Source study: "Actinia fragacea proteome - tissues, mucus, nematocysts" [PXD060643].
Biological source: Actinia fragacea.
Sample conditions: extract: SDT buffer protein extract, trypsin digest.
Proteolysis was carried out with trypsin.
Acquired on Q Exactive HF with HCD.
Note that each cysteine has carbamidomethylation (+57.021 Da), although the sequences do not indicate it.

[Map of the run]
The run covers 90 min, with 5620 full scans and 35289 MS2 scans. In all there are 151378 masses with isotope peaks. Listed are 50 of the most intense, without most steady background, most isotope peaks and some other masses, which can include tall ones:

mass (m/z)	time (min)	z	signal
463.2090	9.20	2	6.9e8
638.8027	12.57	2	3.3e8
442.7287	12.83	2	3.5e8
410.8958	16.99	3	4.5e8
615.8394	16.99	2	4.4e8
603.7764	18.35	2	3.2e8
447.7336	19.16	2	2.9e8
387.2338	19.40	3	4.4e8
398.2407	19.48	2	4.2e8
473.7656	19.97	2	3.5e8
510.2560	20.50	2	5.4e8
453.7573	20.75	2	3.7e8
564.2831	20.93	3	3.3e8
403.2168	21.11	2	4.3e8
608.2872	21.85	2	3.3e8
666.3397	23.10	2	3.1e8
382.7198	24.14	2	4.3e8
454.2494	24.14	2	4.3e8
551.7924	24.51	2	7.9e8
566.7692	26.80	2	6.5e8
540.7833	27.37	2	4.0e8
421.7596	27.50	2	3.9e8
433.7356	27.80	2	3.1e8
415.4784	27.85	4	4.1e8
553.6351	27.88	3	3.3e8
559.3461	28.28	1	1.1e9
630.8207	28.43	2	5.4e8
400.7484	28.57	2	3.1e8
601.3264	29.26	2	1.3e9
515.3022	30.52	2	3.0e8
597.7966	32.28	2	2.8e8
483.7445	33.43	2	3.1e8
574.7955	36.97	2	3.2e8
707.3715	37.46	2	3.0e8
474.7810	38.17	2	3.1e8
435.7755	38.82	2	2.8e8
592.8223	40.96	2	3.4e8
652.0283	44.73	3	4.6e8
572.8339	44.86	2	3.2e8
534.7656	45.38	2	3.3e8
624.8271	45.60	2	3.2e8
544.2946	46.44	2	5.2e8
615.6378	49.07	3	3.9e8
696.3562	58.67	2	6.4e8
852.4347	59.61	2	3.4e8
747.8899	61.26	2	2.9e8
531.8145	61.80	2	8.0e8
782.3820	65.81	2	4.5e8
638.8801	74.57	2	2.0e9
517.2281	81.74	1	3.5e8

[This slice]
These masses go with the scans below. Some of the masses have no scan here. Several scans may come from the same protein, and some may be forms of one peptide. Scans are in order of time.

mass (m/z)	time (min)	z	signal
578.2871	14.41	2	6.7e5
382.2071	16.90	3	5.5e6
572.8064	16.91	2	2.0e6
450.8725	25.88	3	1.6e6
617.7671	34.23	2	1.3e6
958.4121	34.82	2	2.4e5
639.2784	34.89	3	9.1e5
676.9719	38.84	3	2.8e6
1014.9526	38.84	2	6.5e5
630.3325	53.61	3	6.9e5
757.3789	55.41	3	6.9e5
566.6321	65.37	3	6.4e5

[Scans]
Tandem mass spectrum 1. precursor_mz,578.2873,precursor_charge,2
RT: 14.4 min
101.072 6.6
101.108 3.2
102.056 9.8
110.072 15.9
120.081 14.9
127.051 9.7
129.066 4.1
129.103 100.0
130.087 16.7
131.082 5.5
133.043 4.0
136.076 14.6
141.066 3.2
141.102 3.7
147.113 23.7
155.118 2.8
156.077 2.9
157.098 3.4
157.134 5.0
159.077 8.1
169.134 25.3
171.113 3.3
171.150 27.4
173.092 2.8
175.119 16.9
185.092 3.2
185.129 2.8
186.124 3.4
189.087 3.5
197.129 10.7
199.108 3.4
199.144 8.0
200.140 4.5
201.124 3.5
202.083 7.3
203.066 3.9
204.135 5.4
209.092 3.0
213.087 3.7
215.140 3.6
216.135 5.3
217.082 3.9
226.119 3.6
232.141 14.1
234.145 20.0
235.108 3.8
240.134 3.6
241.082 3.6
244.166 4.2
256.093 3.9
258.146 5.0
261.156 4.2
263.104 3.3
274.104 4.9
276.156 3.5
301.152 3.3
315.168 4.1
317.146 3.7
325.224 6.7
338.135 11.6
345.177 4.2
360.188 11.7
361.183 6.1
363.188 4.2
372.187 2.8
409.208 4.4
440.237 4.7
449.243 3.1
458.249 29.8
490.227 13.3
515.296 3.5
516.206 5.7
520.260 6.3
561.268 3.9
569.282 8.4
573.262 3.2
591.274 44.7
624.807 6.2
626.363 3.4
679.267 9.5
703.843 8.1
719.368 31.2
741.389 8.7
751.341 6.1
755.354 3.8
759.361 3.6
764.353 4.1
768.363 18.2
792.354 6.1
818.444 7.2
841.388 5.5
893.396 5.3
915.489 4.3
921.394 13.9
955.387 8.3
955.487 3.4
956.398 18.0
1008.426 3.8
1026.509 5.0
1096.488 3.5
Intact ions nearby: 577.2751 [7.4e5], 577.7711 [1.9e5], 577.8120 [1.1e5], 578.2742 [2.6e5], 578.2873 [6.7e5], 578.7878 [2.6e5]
Fragment matches: 101.072 [imm(Q)], 101.108 [imm(K)], 102.056 [imm(E)], 175.119 [y1], 213.087 [a2], 232.141 [y2], 241.082 [b2], 325.224 [int(PVK)], 338.135 [b3], 360.188 [y6++], 361.183 [y3], 449.243 [y8-H2O++], 458.249 [y8++], 490.227 [y4], 569.282 [parent-H2O++], 573.262 [y5-H2O], 591.274 [y5], 719.368 [y6], 818.444 [y7], 915.489 [y8]
Peptide: (pyro)-QEPVKTEEGR
Estimated probability: 0.99

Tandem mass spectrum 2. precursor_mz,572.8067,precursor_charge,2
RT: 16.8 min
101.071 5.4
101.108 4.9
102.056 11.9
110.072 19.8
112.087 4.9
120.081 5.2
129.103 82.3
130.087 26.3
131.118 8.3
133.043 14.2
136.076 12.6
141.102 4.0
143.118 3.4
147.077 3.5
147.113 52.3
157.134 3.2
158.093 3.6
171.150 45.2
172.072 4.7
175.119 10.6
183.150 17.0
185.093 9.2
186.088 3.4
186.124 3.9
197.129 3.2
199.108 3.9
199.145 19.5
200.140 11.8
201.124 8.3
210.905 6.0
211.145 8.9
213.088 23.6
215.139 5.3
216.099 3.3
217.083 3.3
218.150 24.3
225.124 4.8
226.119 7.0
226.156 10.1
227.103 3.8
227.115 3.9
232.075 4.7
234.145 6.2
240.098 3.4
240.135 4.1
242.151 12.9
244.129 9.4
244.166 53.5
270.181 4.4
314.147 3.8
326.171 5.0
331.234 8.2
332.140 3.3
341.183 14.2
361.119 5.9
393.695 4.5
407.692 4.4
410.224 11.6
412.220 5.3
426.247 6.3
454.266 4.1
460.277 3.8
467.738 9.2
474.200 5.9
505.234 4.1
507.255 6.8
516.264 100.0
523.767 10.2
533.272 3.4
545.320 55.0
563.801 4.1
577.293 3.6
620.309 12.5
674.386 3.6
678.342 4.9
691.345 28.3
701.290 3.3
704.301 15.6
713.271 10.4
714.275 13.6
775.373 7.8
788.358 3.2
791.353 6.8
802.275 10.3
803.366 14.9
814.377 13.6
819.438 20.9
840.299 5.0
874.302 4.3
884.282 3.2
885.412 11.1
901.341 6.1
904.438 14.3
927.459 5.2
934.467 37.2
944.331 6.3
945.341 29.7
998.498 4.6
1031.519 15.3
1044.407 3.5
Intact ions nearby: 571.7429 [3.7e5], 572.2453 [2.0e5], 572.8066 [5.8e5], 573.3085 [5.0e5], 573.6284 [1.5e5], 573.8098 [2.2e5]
Fragment matches: 101.108 [imm(K)], 102.056 [imm(E)], 129.103 [y1-H2O], 130.087 [y1-NH3], 133.043 [imm(C(cam))], 147.113 [y1], 183.150 [a2], 200.140 [y2-H2O], 201.124 [y2-NH3], 211.145 [b2], 218.150 [y2], 326.171 [b3], 331.234 [y3], 341.183 [int(PDK)], 361.119 [int(ACE)], 407.692 [b7++], 410.224 [y7++], 412.220 [int(PDKA)], 454.266 [b4], 460.277 [y4], 467.738 [y8++], 474.200 [int(ACEL)], 507.255 [y9-H2O++], 516.264 [y9++], 563.801 [parent-H2O++], 620.309 [y5], 691.345 [y6], 701.290 [int(PDKACE)], 814.377 [b7], 819.438 [y7], 927.459 [b8], 934.467 [y8], 998.498 [b9], 1031.519 [y9]
Peptide: LPDKACELAK
Estimated probability: 0.99

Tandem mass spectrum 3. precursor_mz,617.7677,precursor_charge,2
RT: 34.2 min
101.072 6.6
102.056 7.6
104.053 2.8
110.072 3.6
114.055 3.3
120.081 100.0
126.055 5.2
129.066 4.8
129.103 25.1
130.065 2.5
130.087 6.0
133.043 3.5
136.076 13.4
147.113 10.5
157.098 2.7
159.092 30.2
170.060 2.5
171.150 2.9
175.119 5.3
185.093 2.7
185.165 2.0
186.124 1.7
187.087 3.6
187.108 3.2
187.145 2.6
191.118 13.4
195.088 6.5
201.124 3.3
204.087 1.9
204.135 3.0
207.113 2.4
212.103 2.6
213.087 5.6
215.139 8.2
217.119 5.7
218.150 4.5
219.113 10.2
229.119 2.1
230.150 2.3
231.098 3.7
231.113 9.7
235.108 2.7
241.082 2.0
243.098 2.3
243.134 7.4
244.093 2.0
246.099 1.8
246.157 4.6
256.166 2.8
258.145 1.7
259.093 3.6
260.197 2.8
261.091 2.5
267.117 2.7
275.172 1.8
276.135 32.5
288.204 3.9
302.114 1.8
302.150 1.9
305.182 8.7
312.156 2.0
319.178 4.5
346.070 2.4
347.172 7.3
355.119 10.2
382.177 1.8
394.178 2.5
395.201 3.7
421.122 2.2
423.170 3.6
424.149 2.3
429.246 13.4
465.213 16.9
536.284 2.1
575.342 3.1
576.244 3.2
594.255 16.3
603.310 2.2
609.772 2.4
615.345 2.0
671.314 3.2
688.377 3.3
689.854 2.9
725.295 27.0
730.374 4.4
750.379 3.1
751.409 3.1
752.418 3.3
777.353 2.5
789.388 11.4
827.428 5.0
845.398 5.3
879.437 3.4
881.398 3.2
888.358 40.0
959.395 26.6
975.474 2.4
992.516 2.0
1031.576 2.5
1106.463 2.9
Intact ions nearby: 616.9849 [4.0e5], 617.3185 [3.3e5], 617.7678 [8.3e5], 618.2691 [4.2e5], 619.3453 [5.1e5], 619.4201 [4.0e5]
Fragment matches: 101.072 [a2], 102.056 [imm(E)], 104.053 [imm(M)], 120.081 [imm(F)], 129.066 [b2], 129.103 [y1-H2O], 130.087 [y1-NH3], 133.043 [imm(C(cam))], 136.076 [imm(Y)], 147.113 [y1], 191.118 [int(AF-CO)], 201.124 [y2-NH3], 207.113 [int(AY-CO)], 218.150 [y2], 219.113 [int(AF)], 235.108 [int(AY)], 261.091 [int(ME)], 276.135 [b3], 305.182 [y3], 319.178 [a4], 347.172 [b4], 382.177 [int(FAY)], 421.122 [int(MEC)], 465.213 [y4], 576.244 [y5-H2O], 594.255 [y5], 725.295 [y6], 888.358 [y7], 959.395 [y8], 1106.463 [y9]
Peptide: GAFAYMECSAK
Estimated probability: 0.99

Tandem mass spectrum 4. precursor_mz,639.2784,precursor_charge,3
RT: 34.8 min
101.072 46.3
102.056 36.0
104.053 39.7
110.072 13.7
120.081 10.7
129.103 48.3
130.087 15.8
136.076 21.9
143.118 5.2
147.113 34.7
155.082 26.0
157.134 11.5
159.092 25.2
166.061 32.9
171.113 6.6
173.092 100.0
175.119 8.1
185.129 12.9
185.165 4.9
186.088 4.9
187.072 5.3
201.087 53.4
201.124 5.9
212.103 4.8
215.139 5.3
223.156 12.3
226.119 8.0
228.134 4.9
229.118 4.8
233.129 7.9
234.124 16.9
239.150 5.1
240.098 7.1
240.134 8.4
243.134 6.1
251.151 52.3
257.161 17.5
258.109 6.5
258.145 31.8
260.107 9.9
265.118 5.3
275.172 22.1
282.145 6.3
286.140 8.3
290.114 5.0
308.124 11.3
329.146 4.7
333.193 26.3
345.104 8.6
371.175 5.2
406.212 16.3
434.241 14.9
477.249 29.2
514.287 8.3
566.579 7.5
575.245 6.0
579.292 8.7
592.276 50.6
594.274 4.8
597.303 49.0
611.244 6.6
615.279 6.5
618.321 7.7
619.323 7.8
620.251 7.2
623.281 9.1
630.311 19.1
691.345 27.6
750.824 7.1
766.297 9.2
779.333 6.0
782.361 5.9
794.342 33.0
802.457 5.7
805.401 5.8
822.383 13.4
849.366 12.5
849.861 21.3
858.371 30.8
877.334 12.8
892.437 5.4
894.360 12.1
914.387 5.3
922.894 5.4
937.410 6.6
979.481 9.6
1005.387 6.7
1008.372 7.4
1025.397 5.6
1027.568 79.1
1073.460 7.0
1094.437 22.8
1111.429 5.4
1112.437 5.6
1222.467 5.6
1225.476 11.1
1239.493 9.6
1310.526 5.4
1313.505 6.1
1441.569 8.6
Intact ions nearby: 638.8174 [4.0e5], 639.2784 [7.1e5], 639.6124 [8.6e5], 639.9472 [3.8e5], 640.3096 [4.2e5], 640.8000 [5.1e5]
Fragment matches: 101.072 [imm(Q)], 102.056 [imm(E)], 104.053 [imm(M)], 129.103 [y1-H2O], 130.087 [y1-NH3], 136.076 [imm(Y)], 147.113 [y1], 173.092 [a2], 201.087 [b2], 257.161 [y2-H2O], 258.145 [y2-NH3], 275.172 [y2], 286.140 [int(VDA)], 329.146 [b3], 406.212 [y3], 477.249 [y4], 575.245 [y5-NH3], 592.276 [y5], 691.345 [y6], 750.824 [y12++], 794.342 [y13++], 822.383 [y7], 849.366 [y14-H2O++], 849.861 [y14-NH3++], 858.371 [y14++], 914.387 [y15-NH3++], 922.894 [y15++], 937.410 [y8], 1094.437 [b9], 1225.476 [b10]
Peptide: AEQSERYDDMVDAMQK
Estimated probability: 0.99

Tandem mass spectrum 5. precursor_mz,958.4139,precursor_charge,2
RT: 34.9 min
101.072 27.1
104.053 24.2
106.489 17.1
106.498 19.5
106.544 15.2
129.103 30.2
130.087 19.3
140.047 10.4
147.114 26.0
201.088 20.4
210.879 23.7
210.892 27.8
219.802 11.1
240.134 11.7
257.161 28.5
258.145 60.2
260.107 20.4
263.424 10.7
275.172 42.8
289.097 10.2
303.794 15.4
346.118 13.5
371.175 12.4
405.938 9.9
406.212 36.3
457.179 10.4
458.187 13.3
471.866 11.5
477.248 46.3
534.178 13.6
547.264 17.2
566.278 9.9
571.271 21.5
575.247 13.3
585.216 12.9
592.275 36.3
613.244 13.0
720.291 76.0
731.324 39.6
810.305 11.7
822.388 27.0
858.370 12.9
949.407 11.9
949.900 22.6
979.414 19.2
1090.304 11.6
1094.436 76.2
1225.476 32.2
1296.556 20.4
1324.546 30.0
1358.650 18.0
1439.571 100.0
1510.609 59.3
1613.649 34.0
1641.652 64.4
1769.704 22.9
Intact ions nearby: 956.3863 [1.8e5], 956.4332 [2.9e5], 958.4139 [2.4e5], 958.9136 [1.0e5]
Same neutral mass as scan 4, at another charge and at about the same time. The peaks in common include that scan's b10, y1, y2, y3, y4, y5, y7 and y14++.
Fragment matches: 101.072 [imm(Q)], 104.053 [imm(M)], 129.103 [y1-H2O], 130.087 [y1-NH3], 147.114 [y1], 201.088 [b2], 257.161 [y2-H2O], 258.145 [y2-NH3], 260.107 [int(MQ)], 275.172 [y2], 406.212 [y3], 477.248 [y4], 575.247 [y5-NH3], 592.275 [y5], 613.244 [b10++], 720.291 [b12++], 822.388 [y7], 858.370 [y14++], 949.407 [parent-H2O++], 949.900 [parent-NH3++], 979.414 [b8], 1094.436 [b9], 1225.476 [b10], 1296.556 [a11], 1324.546 [b11], 1439.571 [b12], 1510.609 [b13], 1613.649 [a14], 1641.652 [b14], 1769.704 [b15]
Peptide: AEQSERYDDMVDAMQK
Estimated probability: 0.99

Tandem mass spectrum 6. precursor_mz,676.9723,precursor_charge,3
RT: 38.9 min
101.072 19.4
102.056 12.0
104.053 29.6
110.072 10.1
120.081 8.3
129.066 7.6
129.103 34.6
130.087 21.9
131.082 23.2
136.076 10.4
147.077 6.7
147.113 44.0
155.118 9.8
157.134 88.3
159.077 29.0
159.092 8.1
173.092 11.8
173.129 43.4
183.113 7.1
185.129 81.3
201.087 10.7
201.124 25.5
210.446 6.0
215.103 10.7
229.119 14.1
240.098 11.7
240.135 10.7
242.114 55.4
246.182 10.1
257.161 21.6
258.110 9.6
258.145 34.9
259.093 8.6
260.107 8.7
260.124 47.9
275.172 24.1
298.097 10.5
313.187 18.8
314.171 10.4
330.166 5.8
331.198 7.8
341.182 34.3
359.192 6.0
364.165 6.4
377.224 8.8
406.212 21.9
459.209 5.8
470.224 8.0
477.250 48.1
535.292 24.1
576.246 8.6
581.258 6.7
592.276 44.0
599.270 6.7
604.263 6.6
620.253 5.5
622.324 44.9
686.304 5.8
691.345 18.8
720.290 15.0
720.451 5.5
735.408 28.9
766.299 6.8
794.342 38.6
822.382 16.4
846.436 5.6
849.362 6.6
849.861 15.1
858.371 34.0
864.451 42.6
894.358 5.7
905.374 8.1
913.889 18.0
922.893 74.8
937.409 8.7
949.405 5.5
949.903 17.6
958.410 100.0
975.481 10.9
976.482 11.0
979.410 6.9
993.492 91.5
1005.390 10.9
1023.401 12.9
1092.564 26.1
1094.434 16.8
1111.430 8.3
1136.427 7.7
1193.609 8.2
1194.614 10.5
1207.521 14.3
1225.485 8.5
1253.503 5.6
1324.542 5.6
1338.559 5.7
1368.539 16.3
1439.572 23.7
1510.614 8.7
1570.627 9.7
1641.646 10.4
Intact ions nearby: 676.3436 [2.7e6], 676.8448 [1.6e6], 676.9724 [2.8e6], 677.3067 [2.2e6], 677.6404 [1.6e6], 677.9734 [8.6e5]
Compared with scan 4, the neutral mass is about 113.08 Da heavier. The peaks in common include scan 4's y4, y5, y6, y7, y8, y13++, y14++ and y15++. Moved by the same mass: scan 4's b2 to 314.171 (b3 here), b9 to 1207.521 (b10 here), b10 to 1338.559 (b11 here).
Fragment matches: 101.072 [imm(Q)], 102.056 [imm(E)], 104.053 [imm(M)], 129.103 [y1-H2O], 130.087 [y1-NH3], 136.076 [imm(Y)], 147.113 [y1], 157.134 [a2], 173.092 [int(AE-CO)], 185.129 [b2], 201.087 [int(AE)], 215.103 [int(VD)], 240.098 [int(EQ-H2O)], 257.161 [y2-H2O], 258.110 [int(EQ)], 258.145 [y2-NH3], 260.107 [int(MQ)], 275.172 [y2], 314.171 [b3], 406.212 [y3], 477.250 [y4], 592.276 [y5], 604.263 [b10++], 686.304 [y11++], 691.345 [y6], 794.342 [y13++], 822.382 [y7], 849.362 [y14-H2O++], 849.861 [y14-NH3++], 858.371 [y14++], 913.889 [y15-H2O++], 922.893 [y15++], 937.409 [y8], 949.405 [y16-H2O++], 949.903 [y16-NH3++], 958.410 [y16++], 1207.521 [b10], 1338.559 [b11]
Peptide: IAEQSERYDDMVDAMQK
Estimated probability: 0.99

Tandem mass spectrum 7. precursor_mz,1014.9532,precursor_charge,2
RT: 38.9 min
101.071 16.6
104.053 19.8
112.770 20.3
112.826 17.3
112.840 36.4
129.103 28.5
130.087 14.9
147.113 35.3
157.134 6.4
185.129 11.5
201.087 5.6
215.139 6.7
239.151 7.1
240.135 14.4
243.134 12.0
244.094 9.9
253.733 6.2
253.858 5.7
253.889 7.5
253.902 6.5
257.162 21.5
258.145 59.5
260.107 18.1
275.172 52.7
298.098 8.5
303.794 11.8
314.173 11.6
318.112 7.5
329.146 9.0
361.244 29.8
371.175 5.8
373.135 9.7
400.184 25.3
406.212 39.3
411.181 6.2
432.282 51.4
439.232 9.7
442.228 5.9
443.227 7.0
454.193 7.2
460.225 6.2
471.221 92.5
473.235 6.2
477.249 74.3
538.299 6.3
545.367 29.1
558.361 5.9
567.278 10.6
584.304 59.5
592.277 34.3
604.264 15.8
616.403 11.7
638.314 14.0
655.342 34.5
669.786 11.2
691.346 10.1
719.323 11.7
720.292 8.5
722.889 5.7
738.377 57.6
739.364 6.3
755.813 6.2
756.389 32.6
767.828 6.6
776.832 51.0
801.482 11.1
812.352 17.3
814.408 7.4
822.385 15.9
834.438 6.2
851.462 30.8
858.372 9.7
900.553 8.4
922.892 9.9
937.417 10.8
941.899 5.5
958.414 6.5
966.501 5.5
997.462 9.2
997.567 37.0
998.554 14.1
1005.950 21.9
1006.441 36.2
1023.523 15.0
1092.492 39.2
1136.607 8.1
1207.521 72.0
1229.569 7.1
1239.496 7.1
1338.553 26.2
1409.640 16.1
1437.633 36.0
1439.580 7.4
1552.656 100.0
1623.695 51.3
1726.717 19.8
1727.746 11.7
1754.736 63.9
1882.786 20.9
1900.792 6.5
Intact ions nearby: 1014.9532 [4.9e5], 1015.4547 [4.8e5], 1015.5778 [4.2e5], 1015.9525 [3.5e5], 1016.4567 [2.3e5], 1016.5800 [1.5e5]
Same neutral mass as scan 6, in a different charge state and at about the same time. Recurring here: that scan's y4, y5, y6, y7, y8, y14++, y15++ and y16++.
Fragment matches: 101.071 [imm(Q)], 104.053 [imm(M)], 129.103 [y1-H2O], 130.087 [y1-NH3], 147.113 [y1], 157.134 [a2], 185.129 [b2], 201.087 [int(AE)], 257.162 [y2-H2O], 258.145 [y2-NH3], 260.107 [int(MQ)], 275.172 [y2], 314.173 [b3], 318.112 [int(DAM)], 329.146 [int(AEQ)], 406.212 [y3], 442.228 [b4], 460.225 [y4-NH3], 477.249 [y4], 592.277 [y5], 604.264 [b10++], 669.786 [b11++], 691.346 [y6], 719.323 [b12++], 767.828 [b13-H2O++], 776.832 [b13++], 812.352 [b14++], 814.408 [b7], 822.385 [y7], 858.372 [y14++], 922.892 [y15++], 937.417 [y8], 941.899 [b16++], 958.414 [y16++], 1005.950 [parent-H2O++], 1006.441 [parent-NH3++], 1092.492 [b9], 1207.521 [b10], 1338.553 [b11], 1409.640 [a12], 1437.633 [b12], 1552.656 [b13], 1623.695 [b14], 1754.736 [b15], 1882.786 [b16]
Peptide: IAEQSERYDDMVDAMQK
Estimated probability: 0.99

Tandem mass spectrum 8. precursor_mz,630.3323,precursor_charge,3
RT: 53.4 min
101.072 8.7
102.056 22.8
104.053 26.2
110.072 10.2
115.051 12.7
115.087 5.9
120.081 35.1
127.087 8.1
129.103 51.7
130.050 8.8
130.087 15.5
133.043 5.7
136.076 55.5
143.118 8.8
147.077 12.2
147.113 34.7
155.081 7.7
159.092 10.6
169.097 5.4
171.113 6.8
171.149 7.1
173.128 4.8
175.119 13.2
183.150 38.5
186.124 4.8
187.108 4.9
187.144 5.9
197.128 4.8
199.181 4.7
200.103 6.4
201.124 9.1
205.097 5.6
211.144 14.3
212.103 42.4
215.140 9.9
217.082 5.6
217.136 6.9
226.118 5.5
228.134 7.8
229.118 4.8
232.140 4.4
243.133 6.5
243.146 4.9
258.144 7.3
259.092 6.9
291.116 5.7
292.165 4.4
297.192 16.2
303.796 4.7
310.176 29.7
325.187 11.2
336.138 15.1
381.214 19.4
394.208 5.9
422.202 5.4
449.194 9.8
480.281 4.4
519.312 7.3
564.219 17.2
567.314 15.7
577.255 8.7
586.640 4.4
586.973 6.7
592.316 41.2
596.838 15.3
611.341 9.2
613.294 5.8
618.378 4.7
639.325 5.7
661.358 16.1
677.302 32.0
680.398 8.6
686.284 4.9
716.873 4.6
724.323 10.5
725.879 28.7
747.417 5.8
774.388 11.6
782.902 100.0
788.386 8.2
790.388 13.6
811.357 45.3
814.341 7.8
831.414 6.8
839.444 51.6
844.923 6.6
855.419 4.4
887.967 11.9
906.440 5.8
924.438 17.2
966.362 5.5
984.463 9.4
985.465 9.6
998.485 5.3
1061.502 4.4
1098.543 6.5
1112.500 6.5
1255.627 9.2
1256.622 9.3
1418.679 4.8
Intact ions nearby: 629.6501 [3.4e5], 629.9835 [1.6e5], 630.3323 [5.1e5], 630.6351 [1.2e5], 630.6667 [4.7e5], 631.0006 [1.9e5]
Fragment matches: 102.056 [imm(E)], 115.051 [b2], 129.103 [y1-H2O], 130.087 [y1-NH3], 136.076 [imm(Y)], 147.077 [y2-NH3++], 147.113 [y1], 212.103 [b3], 258.144 [int(SVA)], 292.165 [y2-H2O], 297.192 [a4], 310.176 [y2], 325.187 [b4], 381.214 [y3], 422.202 [b5-NH3], 480.281 [y4], 567.314 [y5], 592.316 [y15+++], 596.838 [y10++], 661.358 [y11++], 680.398 [y6], 716.873 [y12-H2O++], 725.879 [y12++], 774.388 [y13-NH3++], 782.902 [y13++], 839.444 [y14++], 887.967 [y15++]
Peptide: GGPLNEEERNLLSVAYK
Estimated probability: 0.99

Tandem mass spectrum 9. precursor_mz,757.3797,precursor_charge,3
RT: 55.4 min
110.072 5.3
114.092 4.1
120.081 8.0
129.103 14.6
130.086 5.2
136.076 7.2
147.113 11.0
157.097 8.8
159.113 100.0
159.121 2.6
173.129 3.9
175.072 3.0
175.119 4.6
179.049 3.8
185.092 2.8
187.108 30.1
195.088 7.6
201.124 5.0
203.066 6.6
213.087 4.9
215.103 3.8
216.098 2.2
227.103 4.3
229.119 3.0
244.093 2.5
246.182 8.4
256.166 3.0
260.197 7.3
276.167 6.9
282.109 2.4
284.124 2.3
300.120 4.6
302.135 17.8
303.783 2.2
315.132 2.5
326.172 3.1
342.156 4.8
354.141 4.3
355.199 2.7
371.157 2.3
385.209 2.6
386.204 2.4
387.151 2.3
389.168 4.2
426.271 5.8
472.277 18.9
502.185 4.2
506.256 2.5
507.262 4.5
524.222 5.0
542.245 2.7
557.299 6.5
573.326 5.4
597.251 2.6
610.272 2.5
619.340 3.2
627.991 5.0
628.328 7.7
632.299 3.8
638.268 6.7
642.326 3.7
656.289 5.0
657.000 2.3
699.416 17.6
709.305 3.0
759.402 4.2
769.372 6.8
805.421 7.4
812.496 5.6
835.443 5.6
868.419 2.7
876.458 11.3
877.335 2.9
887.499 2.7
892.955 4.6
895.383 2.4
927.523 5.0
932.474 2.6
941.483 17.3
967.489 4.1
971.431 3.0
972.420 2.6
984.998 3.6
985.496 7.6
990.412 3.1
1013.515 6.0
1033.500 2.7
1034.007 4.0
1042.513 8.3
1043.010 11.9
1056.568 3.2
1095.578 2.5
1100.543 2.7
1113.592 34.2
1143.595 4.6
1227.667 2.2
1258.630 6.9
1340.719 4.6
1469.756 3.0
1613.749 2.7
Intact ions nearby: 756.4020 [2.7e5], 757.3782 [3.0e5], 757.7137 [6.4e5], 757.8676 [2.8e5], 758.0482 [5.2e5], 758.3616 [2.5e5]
Fragment matches: 129.103 [y1-H2O], 130.086 [y1-NH3], 147.113 [y1], 157.097 [int(SP-CO)], 159.113 [a2], 173.129 [int(SL-CO)], 175.072 [int(DS-CO)], 185.092 [int(SP)], 187.108 [b2], 201.124 [int(SL)], 203.066 [int(DS)], 213.087 [int(PD)], 215.103 [int(VD)], 216.098 [int(EN-CO)], 227.103 [int(PE)], 229.119 [int(EV)], 244.093 [int(EN)], 246.182 [y2], 282.109 [int(DSP-H2O)], 284.124 [b3-H2O], 300.120 [int(DSP)], 302.135 [b3], 326.172 [int(PEV)], 355.199 [int(PEK)], 371.157 [b4-H2O], 387.151 [int(SPDS)], 389.168 [b4], 472.277 [y4], 542.245 [int(PDSLE)], 557.299 [y9++], 573.326 [y5], 642.326 [int(PEKWT)], 656.289 [int(PDSLEN)], 657.000 [y17+++], 759.402 [y6], 835.443 [y14++], 887.499 [y7], 892.955 [y15++], 932.474 [y16-H2O++], 941.483 [y16++], 984.998 [y17++], 985.496 [y17++ iso1], 1033.500 [y18-H2O++], 1034.007 [y18-NH3++], 1042.513 [y18++], 1043.010 [y18++ iso1], 1095.578 [y9-H2O], 1113.592 [y9], 1340.719 [y11], 1469.756 [y12]
Peptide: SVDSPDSLENIPEKWTPEVK
Estimated probability: 0.99

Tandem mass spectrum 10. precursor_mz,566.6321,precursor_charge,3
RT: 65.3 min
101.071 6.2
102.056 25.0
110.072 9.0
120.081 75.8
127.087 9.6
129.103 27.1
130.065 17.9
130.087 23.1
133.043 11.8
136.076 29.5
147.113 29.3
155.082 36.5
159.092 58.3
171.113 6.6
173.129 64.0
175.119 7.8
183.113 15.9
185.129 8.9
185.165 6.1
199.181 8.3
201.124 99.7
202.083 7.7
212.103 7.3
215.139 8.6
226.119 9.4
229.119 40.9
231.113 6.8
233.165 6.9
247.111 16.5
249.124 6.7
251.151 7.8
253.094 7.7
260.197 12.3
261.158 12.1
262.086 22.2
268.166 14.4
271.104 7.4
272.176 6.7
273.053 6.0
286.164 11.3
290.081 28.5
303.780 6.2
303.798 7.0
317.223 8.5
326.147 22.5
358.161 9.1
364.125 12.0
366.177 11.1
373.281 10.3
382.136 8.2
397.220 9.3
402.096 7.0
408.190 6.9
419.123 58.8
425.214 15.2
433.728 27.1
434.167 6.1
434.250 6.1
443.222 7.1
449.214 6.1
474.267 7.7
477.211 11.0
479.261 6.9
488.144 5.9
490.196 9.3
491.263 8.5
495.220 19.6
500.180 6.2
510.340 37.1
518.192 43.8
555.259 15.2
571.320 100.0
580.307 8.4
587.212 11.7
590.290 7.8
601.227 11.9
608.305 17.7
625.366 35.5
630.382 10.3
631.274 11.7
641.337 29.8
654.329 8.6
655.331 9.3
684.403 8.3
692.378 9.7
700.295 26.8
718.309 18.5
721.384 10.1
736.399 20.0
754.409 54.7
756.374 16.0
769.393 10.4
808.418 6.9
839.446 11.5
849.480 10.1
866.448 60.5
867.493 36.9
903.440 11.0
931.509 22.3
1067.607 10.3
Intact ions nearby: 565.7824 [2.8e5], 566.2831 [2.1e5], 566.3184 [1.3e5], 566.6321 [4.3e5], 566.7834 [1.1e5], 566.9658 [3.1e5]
Fragment matches: 102.056 [imm(E)], 110.072 [imm(H)], 129.103 [y1-H2O], 130.087 [y1-NH3], 133.043 [a1], 147.113 [y1], 260.197 [y2], 262.086 [a2], 290.081 [b2], 358.161 [int(EEV)], 364.125 [int(EN(deam)H-H2O)], 366.177 [int(N(deam)HL)], 373.281 [y3], 382.136 [int(EN(deam)H)], 419.123 [b3], 434.250 [y7++], 479.261 [int(N(deam)HLL)], 490.196 [a4], 495.220 [int(LEN(deam)H)], 500.180 [b4-H2O], 510.340 [y4], 518.192 [b4], 625.366 [y5], 631.274 [b5], 700.295 [b6-H2O], 718.309 [b6], 736.399 [y6-H2O], 754.409 [y6], 849.480 [y7-H2O], 867.493 [y7], 1067.607 [y9]
Peptide: CEEVLSLLEN(deam)HLLK
Estimated probability: 0.99

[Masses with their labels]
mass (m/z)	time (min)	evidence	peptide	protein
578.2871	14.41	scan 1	(pyro)-QEPVKTEEGR	Ras-like GTP-binding protein RHO (A0A6P8IVC8)
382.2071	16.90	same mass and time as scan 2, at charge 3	LPDKACELAK	14-3-3-like protein 2 (A0A6P8IGQ7)
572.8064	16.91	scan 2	LPDKACELAK	14-3-3-like protein 2 (A0A6P8IGQ7)
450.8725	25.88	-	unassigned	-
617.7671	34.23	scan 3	GAFAYMECSAK	Ras-like GTP-binding protein RHO (A0A6P8IVC8)
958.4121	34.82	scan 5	AEQSERYDDMVDAMQK	14-3-3-like protein 2 (A0A6P8IGQ7)
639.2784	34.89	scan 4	AEQSERYDDMVDAMQK	14-3-3-like protein 2 (A0A6P8IGQ7)
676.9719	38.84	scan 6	IAEQSERYDDMVDAMQK	14-3-3-like protein 2 (A0A6P8IGQ7)
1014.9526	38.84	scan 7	IAEQSERYDDMVDAMQK	14-3-3-like protein 2 (A0A6P8IGQ7)
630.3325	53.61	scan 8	GGPLNEEERNLLSVAYK	14-3-3-like protein 2 (A0A6P8IGQ7)
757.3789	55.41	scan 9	SVDSPDSLENIPEKWTPEVK	Ras-like GTP-binding protein RHO (A0A6P8IVC8)
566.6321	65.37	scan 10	CEEVLSLLEN(deam)HLLK	14-3-3-like protein 2 (A0A6P8IGQ7)

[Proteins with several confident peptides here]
- Scans 1, 3 and 9: 3 peptides of Ras-like GTP-binding protein RHO (LOC116305465, A0A6P8IVC8, Actinia tenebrosa). These scans cover residues 85-104, 136-145 and 152-162 of its 192 residues.
- Scans 2, 4, 5, 6, 7, 8 and 10: 5 peptides of 14-3-3-like protein 2 (LOC116301142, A0A6P8IGQ7, Actinia tenebrosa). These scans cover residues 14-30, 35-51, 96-109 and 191-200 of its 249 residues.